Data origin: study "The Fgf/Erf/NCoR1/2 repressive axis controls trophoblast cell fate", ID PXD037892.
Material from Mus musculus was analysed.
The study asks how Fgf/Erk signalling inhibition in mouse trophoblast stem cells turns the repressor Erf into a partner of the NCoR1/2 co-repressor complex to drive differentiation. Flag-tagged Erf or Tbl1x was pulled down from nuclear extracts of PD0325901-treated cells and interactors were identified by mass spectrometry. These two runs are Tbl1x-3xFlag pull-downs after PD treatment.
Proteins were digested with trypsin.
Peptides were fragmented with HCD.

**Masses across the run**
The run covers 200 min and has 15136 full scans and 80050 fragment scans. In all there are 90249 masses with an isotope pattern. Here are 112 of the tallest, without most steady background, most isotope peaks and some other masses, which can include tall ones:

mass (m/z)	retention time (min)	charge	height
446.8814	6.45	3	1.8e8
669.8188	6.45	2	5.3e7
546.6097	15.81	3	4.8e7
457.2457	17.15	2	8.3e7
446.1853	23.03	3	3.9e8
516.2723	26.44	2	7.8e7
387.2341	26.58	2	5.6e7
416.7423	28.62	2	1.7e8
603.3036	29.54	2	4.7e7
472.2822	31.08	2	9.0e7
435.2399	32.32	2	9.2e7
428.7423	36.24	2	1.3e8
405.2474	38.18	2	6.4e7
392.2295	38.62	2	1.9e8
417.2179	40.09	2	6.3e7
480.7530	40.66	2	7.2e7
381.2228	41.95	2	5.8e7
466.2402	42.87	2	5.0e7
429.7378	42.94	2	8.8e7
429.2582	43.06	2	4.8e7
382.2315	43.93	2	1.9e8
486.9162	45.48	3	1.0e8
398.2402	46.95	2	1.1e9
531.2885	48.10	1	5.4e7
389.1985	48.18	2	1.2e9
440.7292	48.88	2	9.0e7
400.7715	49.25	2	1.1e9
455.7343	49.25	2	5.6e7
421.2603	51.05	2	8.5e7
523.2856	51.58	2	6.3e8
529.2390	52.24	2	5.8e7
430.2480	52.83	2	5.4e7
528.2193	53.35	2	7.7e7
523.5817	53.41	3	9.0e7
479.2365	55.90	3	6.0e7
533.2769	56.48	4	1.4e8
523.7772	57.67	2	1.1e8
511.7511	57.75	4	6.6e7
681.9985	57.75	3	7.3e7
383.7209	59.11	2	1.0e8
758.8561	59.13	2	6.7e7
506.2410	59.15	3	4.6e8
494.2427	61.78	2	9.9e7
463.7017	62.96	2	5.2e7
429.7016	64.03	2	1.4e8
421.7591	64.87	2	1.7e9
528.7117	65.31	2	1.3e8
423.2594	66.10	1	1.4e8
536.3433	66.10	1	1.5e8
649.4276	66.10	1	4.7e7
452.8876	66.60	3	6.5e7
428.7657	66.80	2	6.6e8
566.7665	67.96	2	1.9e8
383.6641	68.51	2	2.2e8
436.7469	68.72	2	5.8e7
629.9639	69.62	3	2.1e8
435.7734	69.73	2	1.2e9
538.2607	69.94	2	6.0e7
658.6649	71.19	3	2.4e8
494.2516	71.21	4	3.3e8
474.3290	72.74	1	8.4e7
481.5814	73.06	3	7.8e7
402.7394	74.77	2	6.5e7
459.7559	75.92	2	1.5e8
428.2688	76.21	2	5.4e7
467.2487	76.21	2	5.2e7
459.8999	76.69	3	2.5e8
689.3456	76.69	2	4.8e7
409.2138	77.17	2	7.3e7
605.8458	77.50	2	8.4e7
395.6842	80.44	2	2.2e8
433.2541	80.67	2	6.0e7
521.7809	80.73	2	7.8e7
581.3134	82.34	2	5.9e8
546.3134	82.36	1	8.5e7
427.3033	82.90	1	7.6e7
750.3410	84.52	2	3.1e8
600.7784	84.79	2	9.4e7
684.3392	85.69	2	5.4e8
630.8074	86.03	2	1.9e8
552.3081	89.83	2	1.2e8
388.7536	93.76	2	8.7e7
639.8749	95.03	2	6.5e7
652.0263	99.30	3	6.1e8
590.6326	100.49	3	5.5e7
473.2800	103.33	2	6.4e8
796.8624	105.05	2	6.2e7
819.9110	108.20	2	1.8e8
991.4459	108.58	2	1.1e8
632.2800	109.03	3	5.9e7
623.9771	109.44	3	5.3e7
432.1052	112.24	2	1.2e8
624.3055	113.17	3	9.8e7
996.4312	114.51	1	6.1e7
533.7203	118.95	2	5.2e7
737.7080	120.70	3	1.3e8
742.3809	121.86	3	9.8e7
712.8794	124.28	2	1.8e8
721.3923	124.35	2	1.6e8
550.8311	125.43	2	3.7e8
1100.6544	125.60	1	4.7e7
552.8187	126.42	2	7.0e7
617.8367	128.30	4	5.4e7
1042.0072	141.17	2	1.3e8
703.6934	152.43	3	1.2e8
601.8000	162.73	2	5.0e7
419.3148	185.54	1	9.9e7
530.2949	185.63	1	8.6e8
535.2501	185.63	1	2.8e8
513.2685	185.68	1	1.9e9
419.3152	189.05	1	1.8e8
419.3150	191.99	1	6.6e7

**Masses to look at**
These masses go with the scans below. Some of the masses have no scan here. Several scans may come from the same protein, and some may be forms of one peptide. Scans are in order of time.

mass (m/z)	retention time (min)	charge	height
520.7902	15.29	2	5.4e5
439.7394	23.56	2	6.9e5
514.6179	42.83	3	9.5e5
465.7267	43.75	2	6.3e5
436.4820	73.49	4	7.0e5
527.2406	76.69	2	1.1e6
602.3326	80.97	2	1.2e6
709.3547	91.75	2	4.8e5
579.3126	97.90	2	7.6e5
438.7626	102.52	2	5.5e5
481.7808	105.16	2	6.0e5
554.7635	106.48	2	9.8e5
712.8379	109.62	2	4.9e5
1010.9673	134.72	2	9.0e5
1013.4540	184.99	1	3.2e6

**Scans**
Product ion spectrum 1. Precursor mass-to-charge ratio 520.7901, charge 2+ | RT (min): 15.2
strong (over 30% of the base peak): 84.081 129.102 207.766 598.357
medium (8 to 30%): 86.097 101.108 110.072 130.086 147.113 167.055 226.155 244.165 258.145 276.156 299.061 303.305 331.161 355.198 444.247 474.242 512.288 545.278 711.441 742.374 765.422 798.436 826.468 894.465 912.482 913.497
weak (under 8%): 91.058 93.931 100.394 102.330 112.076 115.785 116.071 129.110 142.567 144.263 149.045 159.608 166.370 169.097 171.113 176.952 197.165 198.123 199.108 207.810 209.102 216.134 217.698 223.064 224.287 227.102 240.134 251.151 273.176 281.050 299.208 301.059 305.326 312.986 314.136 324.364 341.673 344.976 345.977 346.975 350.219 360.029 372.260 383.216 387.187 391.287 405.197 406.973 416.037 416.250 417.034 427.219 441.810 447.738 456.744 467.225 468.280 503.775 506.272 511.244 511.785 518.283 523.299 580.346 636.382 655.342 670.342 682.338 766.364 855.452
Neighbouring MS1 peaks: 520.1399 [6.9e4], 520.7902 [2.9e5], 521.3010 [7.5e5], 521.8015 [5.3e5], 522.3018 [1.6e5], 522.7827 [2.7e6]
Assignments: 147.113 is y1 +K, 276.156 is y2 +E, 405.197 is y3 +E, 518.283 is y4 +L, 655.342 is y5 +H, 742.374 is y6 +S, 855.452 is y7 +I, 912.482 is y8 +G, 456.744 is y8^2, 299.208 is b3 +KGI, 523.299 is b5 +SH, 636.382 is b6 +L, 765.422 is b7 +E, 383.216 is b7^2, 894.465 is b8 +E, 447.738 is b8^2, 129.102 is y1-H2O, 130.086 is y1-NH3, 258.145 is y2-H2O, 387.187 is y3-H2O, 169.097 is b2-NH3, 506.272 is b5-NH3, 101.108 is a1, 511.785 is precursor-H2O^2, 467.225 is internal-SHLE, 84.081 is immonium K-NH3, 86.097 is immonium L/I, 110.072 is immonium H
Peptide matches:
  KGISHLEEK 0.99
From: Splicing factor Cactin (Cactin, Q9CS00)
Likely interfering peptide: KSDIPEKPK, 2+, precursor 521.30. Ions: 216.134 is b2, 244.165 is y2, 331.161 is b3, 372.260 is y3, 444.247 is b4, 598.357 is y5, 670.342 is b6, 711.441 is y6, 798.436 is b7, 826.468 is y7, 913.497 is y8

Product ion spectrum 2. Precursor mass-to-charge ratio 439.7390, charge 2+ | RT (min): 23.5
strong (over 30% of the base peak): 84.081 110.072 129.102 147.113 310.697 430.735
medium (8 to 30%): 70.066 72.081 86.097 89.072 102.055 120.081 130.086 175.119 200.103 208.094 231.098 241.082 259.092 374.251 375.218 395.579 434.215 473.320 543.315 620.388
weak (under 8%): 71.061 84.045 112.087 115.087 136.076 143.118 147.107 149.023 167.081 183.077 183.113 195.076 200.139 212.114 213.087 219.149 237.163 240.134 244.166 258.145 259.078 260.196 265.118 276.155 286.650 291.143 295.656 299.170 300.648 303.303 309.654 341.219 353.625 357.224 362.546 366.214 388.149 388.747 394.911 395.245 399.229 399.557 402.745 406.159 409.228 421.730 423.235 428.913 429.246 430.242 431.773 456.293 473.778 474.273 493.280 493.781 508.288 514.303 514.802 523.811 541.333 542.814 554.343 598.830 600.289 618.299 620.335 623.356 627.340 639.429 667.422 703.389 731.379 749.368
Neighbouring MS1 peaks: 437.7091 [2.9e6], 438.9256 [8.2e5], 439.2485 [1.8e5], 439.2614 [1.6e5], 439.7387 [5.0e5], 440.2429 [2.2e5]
Assignments: no ion series assigned
Peptide matches: no reliable match

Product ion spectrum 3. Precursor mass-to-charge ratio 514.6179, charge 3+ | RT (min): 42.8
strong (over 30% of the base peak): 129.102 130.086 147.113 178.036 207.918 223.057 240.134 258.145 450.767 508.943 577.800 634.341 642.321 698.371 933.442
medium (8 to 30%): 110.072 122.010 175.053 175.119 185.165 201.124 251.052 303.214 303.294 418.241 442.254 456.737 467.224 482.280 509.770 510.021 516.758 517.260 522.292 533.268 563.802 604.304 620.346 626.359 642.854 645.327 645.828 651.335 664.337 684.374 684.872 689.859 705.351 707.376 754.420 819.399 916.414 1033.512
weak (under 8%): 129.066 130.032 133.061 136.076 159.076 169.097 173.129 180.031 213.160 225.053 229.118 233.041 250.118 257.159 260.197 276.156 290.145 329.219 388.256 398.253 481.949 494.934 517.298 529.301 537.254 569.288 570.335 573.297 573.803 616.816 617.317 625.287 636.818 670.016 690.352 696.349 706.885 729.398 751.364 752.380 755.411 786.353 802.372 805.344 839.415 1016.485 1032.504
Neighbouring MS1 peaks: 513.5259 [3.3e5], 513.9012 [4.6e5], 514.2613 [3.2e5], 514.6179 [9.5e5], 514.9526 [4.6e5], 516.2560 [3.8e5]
Assignments: 147.113 is y1 +K, 388.256 is y3 +LQ, 517.298 is y4 +E, 450.767 is y7^2 +NRL, 398.253 is b3 +RIQ, 642.321 is b5 +ED, 456.737 is b7^2 +NR, 577.800 is b9^2 +LE, 634.341 is b10^2 +L, 698.371 is b11^2 +Q, 129.102 is y1-H2O, 130.086 is y1-NH3, 257.159 is y2-H2O, 258.145 is y2-NH3, 442.254 is y7-NH3^2, 563.802 is y9-H2O^2, 684.374 is y11-H2O^2, 569.288 is b9-NH3^2, 689.859 is b11-NH3^2, 508.943 is precursor-NH3^3, 684.872 is y11-H2O^2 M+1
Peptide matches:
  RIQEDNRLELQK 0.99
From: Splicing factor Cactin (Cactin, Q9CS00)

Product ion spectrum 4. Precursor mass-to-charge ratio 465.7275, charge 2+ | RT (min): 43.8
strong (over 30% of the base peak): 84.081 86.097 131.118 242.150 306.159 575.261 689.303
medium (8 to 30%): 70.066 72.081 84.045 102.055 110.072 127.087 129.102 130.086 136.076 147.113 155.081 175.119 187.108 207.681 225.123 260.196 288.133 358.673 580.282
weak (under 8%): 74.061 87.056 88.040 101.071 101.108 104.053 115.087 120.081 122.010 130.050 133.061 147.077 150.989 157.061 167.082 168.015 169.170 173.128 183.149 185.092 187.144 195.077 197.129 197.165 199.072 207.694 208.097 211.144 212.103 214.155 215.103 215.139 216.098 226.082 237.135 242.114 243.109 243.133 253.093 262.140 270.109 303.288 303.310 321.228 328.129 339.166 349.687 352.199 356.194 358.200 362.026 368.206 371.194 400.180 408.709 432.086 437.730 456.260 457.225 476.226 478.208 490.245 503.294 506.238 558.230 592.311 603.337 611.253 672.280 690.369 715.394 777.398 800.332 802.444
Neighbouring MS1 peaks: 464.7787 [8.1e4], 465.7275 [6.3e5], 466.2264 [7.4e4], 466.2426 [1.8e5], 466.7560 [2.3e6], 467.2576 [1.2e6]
Assignments: 175.119 is y1 +R, 306.159 is y2 +M, 478.208 is y4 +GD, 575.261 is y5 +P, 288.133 is y5^2, 689.303 is y6 +N, 242.150 is b2 +LQ, 356.194 is b3 +N, 558.230 is y5-NH3, 672.280 is y6-NH3, 800.332 is y7-NH3, 400.180 is y7-H2O^2, 225.123 is b2-NH3, 339.166 is b3-NH3, 214.155 is a2, 212.103 is internal-NP, 243.109 is internal-QN, 270.109 is internal-PGD, 70.066 is immonium P, 84.045 is immonium Q-NH3, 86.097 is immonium L/I, 87.056 is immonium N, 88.040 is immonium D, 101.071 is immonium Q, 104.053 is immonium M
Peptide matches:
  LQNPGDMR 0.95
From: DNA-directed RNA polymerase I subunit RPA49 (Polr1e, Q8K202)
Likely interfering peptide: GPSSVEDIK, 2+, precursor 466.24. Ions: 147.113 is y1, 155.081 is b2, 242.114 is b3, 260.196 is y2, 603.337 is y5, 690.369 is y6, 777.398 is y7

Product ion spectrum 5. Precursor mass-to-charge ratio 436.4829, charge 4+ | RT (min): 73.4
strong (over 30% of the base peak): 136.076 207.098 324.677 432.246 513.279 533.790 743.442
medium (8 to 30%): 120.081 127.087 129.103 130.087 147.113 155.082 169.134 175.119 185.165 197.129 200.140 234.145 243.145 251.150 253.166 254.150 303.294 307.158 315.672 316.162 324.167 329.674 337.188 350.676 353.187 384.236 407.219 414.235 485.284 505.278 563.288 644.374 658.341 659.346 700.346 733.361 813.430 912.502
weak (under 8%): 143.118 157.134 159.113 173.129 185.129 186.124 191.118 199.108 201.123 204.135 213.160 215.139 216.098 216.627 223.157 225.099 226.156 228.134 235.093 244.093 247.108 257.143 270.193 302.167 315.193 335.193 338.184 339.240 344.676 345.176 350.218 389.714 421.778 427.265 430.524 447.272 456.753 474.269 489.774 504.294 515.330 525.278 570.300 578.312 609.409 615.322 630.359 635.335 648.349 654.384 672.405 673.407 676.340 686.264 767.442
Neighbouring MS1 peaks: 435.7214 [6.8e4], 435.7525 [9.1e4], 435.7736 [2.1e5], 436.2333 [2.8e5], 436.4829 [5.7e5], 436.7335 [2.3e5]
Assignments: no ion series assigned
Peptide matches: not identified

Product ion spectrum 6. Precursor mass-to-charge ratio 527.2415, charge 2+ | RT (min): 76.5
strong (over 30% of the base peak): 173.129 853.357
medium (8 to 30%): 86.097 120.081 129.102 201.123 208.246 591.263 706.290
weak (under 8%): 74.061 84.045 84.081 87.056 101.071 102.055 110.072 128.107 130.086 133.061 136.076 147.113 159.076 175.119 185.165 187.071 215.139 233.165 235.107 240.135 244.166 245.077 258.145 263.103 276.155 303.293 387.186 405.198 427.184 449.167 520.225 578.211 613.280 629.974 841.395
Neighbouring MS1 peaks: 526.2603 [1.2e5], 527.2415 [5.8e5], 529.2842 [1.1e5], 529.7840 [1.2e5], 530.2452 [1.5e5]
Assignments: 147.113 is y1 +K, 276.155 is y2 +E, 405.198 is y3 +E, 520.225 is y4 +D, 591.263 is y5 +A, 706.290 is y6 +D, 853.357 is y7 +F, 427.184 is y7^2, 201.123 is b2 +SI, 129.102 is y1-H2O, 130.086 is y1-NH3, 258.145 is y2-H2O, 387.186 is y3-H2O, 173.129 is a2, 159.076 is internal-DA-CO, 187.071 is internal-DA, 235.107 is internal-FD-CO, 245.077 is internal-DE, 263.103 is internal-FD, 449.167 is internal-FDAD, 84.045 is immonium E-H2O, 84.081 is immonium K-NH3, 86.097 is immonium L/I, 102.055 is immonium E, 120.081 is immonium F
Peptide matches:
  SIFDADEEK 0.99
From: ADP-ribosylation factor-binding protein GGA2 (Gga2, Q6P5E6)

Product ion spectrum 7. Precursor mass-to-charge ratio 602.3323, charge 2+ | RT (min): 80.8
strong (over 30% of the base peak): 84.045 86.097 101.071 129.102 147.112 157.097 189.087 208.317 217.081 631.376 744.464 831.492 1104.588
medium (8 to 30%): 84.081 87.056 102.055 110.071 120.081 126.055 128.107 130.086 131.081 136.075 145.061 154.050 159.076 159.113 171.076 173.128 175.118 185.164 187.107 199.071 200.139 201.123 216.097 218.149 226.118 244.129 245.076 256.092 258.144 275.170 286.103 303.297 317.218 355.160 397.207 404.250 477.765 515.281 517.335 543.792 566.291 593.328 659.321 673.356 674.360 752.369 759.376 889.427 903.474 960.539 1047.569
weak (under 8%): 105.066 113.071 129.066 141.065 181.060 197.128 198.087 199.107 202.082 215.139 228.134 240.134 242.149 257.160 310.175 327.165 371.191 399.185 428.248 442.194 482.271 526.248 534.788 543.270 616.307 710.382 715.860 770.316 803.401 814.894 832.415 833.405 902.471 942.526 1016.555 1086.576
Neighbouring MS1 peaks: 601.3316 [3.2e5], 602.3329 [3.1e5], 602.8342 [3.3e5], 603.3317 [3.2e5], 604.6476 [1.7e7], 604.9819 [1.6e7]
Assignments: 147.112 is y1 +K, 218.149 is y2 +A, 317.218 is y3 +V, 404.250 is y4 +S, 517.335 is y5 +L, 631.376 is y6 +N, 744.464 is y7 +L, 831.492 is y8 +S, 960.539 is y9 +E, 1047.569 is y10 +S, 1104.588 is y11 +G, 157.097 is b2 +VG, 244.129 is b3 +S, 130.086 is y1-NH3, 200.139 is y2-H2O, 201.123 is y2-NH3, 942.526 is y9-H2O, 515.281 is y10-H2O^2, 1086.576 is y11-H2O, 543.792 is y11-H2O^2, 226.118 is b3-H2O, 355.160 is b4-H2O, 442.194 is b5-H2O, 129.102 is a2, 593.328 is precursor-H2O^2, 145.061 is internal-GS, 159.113 is internal-SV-CO, 187.107 is internal-SV, 189.087 is internal-SE-CO, 199.071 is internal-SE-H2O, 217.081 is internal-SE, 228.134 is internal-LN, 240.134 is internal-SVA-H2O, 258.144 is internal-SVA, 428.248 is internal-SLNL, 84.045 is immonium E-H2O, 84.081 is immonium K-NH3, 86.097 is immonium L/I, 87.056 is immonium N, 102.055 is immonium E
Peptide matches:
  VGSESLNLSVAK 0.99
From: DNA-directed RNA polymerase I subunit RPA49 (Polr1e, Q8K202)

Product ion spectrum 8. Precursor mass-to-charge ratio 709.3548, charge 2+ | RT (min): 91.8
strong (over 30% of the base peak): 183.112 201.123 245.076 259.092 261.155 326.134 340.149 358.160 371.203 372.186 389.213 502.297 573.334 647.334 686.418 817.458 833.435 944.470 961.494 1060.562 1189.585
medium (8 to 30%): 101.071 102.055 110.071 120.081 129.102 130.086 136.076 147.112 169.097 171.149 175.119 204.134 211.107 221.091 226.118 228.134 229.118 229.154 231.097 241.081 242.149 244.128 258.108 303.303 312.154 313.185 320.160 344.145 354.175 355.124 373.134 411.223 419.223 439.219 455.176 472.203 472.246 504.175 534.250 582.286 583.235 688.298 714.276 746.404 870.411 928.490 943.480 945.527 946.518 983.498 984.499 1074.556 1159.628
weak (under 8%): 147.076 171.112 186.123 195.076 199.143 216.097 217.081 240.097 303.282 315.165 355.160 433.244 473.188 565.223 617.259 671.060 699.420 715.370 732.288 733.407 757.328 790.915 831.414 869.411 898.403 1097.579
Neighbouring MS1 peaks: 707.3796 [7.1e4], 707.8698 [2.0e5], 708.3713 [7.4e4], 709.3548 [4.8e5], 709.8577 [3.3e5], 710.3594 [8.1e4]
Assignments: 147.112 is y1 +K, 261.155 is y2 +N, 389.213 is y3 +Q, 502.297 is y4 +I, 573.334 is y5 +A, 686.418 is y6 +L, 817.458 is y7 +M, 1074.556 is y9 +EQ, 1189.585 is y10 +D, 229.118 is b2 +EV, 344.145 is b3 +D, 473.188 is b4 +E, 732.288 is b6 +QM, 129.102 is y1-H2O, 130.086 is y1-NH3, 244.128 is y2-NH3, 371.203 is y3-H2O, 372.186 is y3-NH3, 928.490 is y8-NH3, 211.107 is b2-H2O, 326.134 is b3-H2O, 455.176 is b4-H2O, 583.235 is b5-H2O, 714.276 is b6-H2O, 898.403 is b8-H2O, 102.055 is a1, 201.123 is a2, 217.081 is internal-DE-CO, 240.097 is internal-EQ-H2O, 242.149 is internal-IQ, 245.076 is internal-DE, 258.108 is internal-EQ, 313.185 is internal-AIQ, 355.124 is internal-DEQ-H2O, 373.134 is internal-DEQ, 472.203 is internal-VDEQ, 504.175 is internal-DEQM, 101.071 is immonium Q
Peptide matches:
  EVDEQMLAIQNK 0.99
From: Tubulin beta-6 chain (Tubb6, Q922F4)

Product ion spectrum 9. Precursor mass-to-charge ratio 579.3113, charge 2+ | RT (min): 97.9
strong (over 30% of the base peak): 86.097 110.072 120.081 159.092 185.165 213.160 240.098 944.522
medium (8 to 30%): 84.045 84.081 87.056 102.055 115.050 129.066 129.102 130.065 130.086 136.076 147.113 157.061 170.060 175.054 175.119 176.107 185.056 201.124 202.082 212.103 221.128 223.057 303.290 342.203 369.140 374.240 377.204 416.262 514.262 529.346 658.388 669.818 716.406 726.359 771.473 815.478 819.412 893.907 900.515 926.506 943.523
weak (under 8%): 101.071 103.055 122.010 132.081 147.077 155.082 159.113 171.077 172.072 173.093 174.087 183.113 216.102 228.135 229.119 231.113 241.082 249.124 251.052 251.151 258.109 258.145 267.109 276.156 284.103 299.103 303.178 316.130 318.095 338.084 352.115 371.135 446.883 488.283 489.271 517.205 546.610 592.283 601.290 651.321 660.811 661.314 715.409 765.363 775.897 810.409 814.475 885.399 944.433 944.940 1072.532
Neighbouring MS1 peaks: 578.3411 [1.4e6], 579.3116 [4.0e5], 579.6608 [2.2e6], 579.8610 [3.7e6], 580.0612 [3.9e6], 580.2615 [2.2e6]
Assignments: 175.119 is y1 +R, 303.178 is y2 +Q, 416.262 is y3 +L, 529.346 is y4 +L, 658.388 is y5 +E, 771.473 is y6 +L, 900.515 is y7 +E, 258.109 is b2 +EQ, 240.098 is b2-H2O, 241.082 is b2-NH3, 369.140 is b3-H2O, 102.055 is a1, 84.045 is immonium E-H2O, 86.097 is immonium L/I, 101.071 is immonium Q
Peptide matches:
  EQELELLQR 0.99
From: Splicing factor Cactin (Cactin, Q9CS00)
Likely interfering peptide: SNWEAGNTFTC[Methylthio]SVLHEGLHNHHTEK, 5+, precursor 579.66. Ions: 147.113 is y1, 202.082 is b2, 276.156 is y2, 377.204 is y3, 514.262 is y4, 517.205 is b4, 651.321 is y5, 765.363 is y6, 1072.532 is y9

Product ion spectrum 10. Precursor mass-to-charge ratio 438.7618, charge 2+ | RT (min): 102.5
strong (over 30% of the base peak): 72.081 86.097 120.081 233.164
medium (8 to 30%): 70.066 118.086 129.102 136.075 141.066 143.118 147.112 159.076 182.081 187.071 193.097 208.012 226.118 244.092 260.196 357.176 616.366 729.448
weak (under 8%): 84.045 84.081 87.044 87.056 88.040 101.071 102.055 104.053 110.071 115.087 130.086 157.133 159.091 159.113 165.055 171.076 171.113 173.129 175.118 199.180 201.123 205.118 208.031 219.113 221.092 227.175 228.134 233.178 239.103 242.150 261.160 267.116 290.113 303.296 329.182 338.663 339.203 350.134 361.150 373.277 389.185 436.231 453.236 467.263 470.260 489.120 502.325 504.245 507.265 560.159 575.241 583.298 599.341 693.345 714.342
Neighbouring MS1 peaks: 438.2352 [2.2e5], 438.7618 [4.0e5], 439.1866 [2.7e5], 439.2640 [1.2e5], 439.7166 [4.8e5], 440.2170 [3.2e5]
Assignments: 147.112 is y1 +K, 260.196 is y2 +I, 373.277 is y3 +L, 502.325 is y4 +E, 616.366 is y5 +N, 729.448 is y6 +L, 261.160 is b2 +FL, 504.245 is b4 +NE, 129.102 is y1-H2O, 130.086 is y1-NH3, 599.341 is y5-NH3, 233.164 is a2, 199.180 is internal-LI-CO, 227.175 is internal-LI, 228.134 is internal-LN, 244.092 is internal-NE, 357.176 is internal-LNE, 470.260 is internal-LNEL, 84.045 is immonium E-H2O, 84.081 is immonium K-NH3, 86.097 is immonium L/I, 87.056 is immonium N, 102.055 is immonium E, 120.081 is immonium F
Peptide matches:
  FLNELIK 0.95
From: ADP-ribosylation factor-binding protein GGA2 (Gga2, Q6P5E6) (or a close relative)

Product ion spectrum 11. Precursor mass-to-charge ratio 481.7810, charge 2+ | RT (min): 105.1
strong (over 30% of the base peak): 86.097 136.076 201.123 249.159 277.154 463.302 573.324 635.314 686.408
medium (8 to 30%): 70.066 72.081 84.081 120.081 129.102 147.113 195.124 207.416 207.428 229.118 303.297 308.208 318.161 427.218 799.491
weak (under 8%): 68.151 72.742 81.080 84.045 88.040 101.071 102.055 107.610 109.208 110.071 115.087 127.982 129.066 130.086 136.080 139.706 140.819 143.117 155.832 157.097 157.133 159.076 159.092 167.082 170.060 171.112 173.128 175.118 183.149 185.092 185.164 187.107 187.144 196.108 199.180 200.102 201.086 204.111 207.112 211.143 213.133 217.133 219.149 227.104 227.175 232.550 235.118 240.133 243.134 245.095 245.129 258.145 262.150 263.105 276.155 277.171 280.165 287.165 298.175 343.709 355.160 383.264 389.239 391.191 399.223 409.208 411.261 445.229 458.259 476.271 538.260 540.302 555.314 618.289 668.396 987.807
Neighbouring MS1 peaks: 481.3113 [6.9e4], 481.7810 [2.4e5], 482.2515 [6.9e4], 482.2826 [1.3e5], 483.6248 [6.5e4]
Assignments: 147.113 is y1 +K, 276.155 is y2 +E, 389.239 is y3 +L, 476.271 is y4 +S, 573.324 is y5 +P, 287.165 is y5^2, 686.408 is y6 +L, 343.709 is y6^2, 799.491 is y7 +L, 277.154 is b2 +YL, 129.102 is y1-H2O, 130.086 is y1-NH3, 258.145 is y2-H2O, 458.259 is y4-H2O, 555.314 is y5-H2O, 668.396 is y6-H2O, 249.159 is a2, 157.097 is internal-PS-CO, 167.082 is internal-PS-H2O, 173.128 is internal-SL-CO, 183.149 is internal-LP-CO, 185.092 is internal-PS, 199.180 is internal-LL-CO, 201.123 is internal-SL, 211.143 is internal-LP, 227.175 is internal-LL, 243.134 is internal-LE, 280.165 is internal-LPS-H2O, 298.175 is internal-LPS, 411.261 is internal-LLPS, 427.218 is internal-PSLE, 70.066 is immonium P, 84.045 is immonium E-H2O, 84.081 is immonium K-NH3, 86.097 is immonium L/I, 102.055 is immonium E, 136.076 is immonium Y
Peptide matches:
  YLLPSLEK 0.99
From: Caspase activity and apoptosis inhibitor 1 (Caap1, Q8VDY9)

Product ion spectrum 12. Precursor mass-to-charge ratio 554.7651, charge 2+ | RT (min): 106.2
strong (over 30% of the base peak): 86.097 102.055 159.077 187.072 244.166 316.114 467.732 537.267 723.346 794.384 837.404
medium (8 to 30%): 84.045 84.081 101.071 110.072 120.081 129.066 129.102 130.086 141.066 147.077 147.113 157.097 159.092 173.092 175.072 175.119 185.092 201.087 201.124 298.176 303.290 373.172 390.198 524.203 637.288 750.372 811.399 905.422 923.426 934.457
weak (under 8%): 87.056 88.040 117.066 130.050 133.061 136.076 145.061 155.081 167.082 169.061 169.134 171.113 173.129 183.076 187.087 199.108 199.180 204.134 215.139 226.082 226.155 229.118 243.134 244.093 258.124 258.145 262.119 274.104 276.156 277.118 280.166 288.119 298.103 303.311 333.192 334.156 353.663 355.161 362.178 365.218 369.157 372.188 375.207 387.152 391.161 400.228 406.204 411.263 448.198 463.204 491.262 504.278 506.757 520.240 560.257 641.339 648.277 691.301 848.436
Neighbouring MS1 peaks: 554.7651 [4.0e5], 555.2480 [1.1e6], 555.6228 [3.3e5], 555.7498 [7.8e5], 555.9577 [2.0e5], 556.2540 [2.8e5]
Assignments: 147.113 is y1 +K, 244.166 is y2 +P, 375.207 is y3 +M, 524.203 is y4 +C[Methylthio], 637.288 is y5 +I, 750.372 is y6 +I, 837.404 is y7 +S, 934.457 is y8 +P, 467.732 is y8^2, 175.072 is b2 +SS, 129.102 is y1-H2O, 130.086 is y1-NH3, 226.155 is y2-H2O, 147.077 is a2, 280.166 is internal-PSI-H2O, 298.176 is internal-PSI, 411.263 is internal-PSII, 463.204 is internal-SIIC[Methylthio], 560.257 is internal-PSIIC[Methylthio], 691.301 is internal-PSIIC[Methylthio]M, 84.081 is immonium K-NH3, 86.097 is immonium L/I
Peptide matches:
  SSPSIIC[Methylthio]MPK 0.99
From: CCR4-NOT transcription complex subunit 2 (Cnot2, Q8C5L3)

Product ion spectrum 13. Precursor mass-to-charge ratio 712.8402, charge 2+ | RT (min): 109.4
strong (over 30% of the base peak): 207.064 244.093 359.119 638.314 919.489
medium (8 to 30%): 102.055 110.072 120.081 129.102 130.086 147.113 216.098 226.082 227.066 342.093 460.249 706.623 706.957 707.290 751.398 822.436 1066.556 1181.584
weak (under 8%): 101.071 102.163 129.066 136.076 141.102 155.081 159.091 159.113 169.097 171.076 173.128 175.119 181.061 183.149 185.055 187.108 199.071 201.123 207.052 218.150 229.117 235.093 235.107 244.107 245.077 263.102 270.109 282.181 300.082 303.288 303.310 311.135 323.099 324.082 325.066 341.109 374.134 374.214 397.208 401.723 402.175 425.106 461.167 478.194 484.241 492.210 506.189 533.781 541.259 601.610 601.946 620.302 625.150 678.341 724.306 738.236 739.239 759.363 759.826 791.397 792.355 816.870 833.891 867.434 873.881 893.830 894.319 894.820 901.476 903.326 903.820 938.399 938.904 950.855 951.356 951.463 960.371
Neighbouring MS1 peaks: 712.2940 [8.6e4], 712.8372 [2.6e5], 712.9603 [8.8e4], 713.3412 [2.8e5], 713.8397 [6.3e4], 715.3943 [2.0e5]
Assignments: 147.113 is y1 +K, 397.208 is y3 +SY, 484.241 is y4 +S, 541.259 is y5 +G, 638.314 is y6 +P, 751.398 is y7 +L, 822.436 is y8 +A, 919.489 is y9 +P, 460.249 is y9^2, 1066.556 is y10 +F, 533.781 is y10^2, 1181.584 is y11 +D, 244.093 is b2 +NE, 359.119 is b3 +D, 506.189 is b4 +F, 129.102 is y1-H2O, 130.086 is y1-NH3, 620.302 is y6-H2O, 901.476 is y9-H2O, 226.082 is b2-H2O, 227.066 is b2-NH3, 341.109 is b3-H2O, 342.093 is b3-NH3, 216.098 is a2, 478.194 is a4, 141.102 is internal-PA-CO, 155.081 is internal-PG, 169.097 is internal-PA, 235.107 is internal-DF-CO, 245.077 is internal-ED, 263.102 is internal-DF, 282.181 is internal-PAL, 492.210 is internal-PGSSY, 102.055 is immonium E, 120.081 is immonium F, 136.076 is immonium Y
Peptide matches:
  NEDFPALPGSSYK 0.99
From: CCR4-NOT transcription complex subunit 2 (Cnot2, Q8C5L3)

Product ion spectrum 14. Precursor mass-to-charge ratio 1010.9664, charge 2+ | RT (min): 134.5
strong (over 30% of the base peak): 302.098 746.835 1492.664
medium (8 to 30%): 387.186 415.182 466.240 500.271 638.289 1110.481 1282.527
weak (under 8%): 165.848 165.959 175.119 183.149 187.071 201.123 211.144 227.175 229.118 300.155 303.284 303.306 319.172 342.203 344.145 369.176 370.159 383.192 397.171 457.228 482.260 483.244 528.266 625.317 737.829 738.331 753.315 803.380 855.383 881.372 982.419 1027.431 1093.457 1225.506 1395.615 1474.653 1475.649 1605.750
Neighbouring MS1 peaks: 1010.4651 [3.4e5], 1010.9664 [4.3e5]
Assignments: no ion series assigned
Peptide matches: no confident match

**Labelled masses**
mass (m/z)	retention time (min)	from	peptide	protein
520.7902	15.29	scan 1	KGISHLEEK	Cactin
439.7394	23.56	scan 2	not assigned	-
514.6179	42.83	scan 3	RIQEDNRLELQK	Cactin
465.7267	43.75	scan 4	LQNPGDMR	Polr1e
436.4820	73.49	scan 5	not assigned	-
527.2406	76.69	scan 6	SIFDADEEK	Gga2
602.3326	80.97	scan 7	VGSESLNLSVAK	Polr1e
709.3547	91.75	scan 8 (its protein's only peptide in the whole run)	EVDEQMLAIQNK	Tubb6 (rests on one peptide)
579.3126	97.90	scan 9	EQELELLQR	Cactin
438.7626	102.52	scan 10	FLNELIK	Gga2 (or a close relative)
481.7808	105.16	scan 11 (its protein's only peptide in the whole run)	YLLPSLEK	Caap1 (rests on one peptide)
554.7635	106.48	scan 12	SSPSIIC[Methylthio]MPK	Cnot2
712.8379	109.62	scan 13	NEDFPALPGSSYK	Cnot2
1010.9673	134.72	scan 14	not assigned	-
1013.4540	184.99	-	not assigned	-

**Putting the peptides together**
- Scans 1, 3 and 9: 3 peptides of Splicing factor Cactin (Cactin, Q9CS00). These scans cover residues 241-249, 257-268 and 284-292 of its 772 residues.
- Scans 4 and 7: 2 peptides of DNA-directed RNA polymerase I subunit RPA49 (Polr1e, Q8K202). These scans cover residues 48-55 and 222-233 of its 482 residues.
- Scans 6 and 10: 2 peptides of ADP-ribosylation factor-binding protein GGA2 (Gga2, Q6P5E6). These scans cover residues 109-115 and 185-193 of its 603 residues. 1 of the peptides could also come from a close relative.
- Scans 12 and 13: 2 peptides of CCR4-NOT transcription complex subunit 2 (Cnot2, Q8C5L3). These scans cover residues 169-178 and 277-289 of its 540 residues.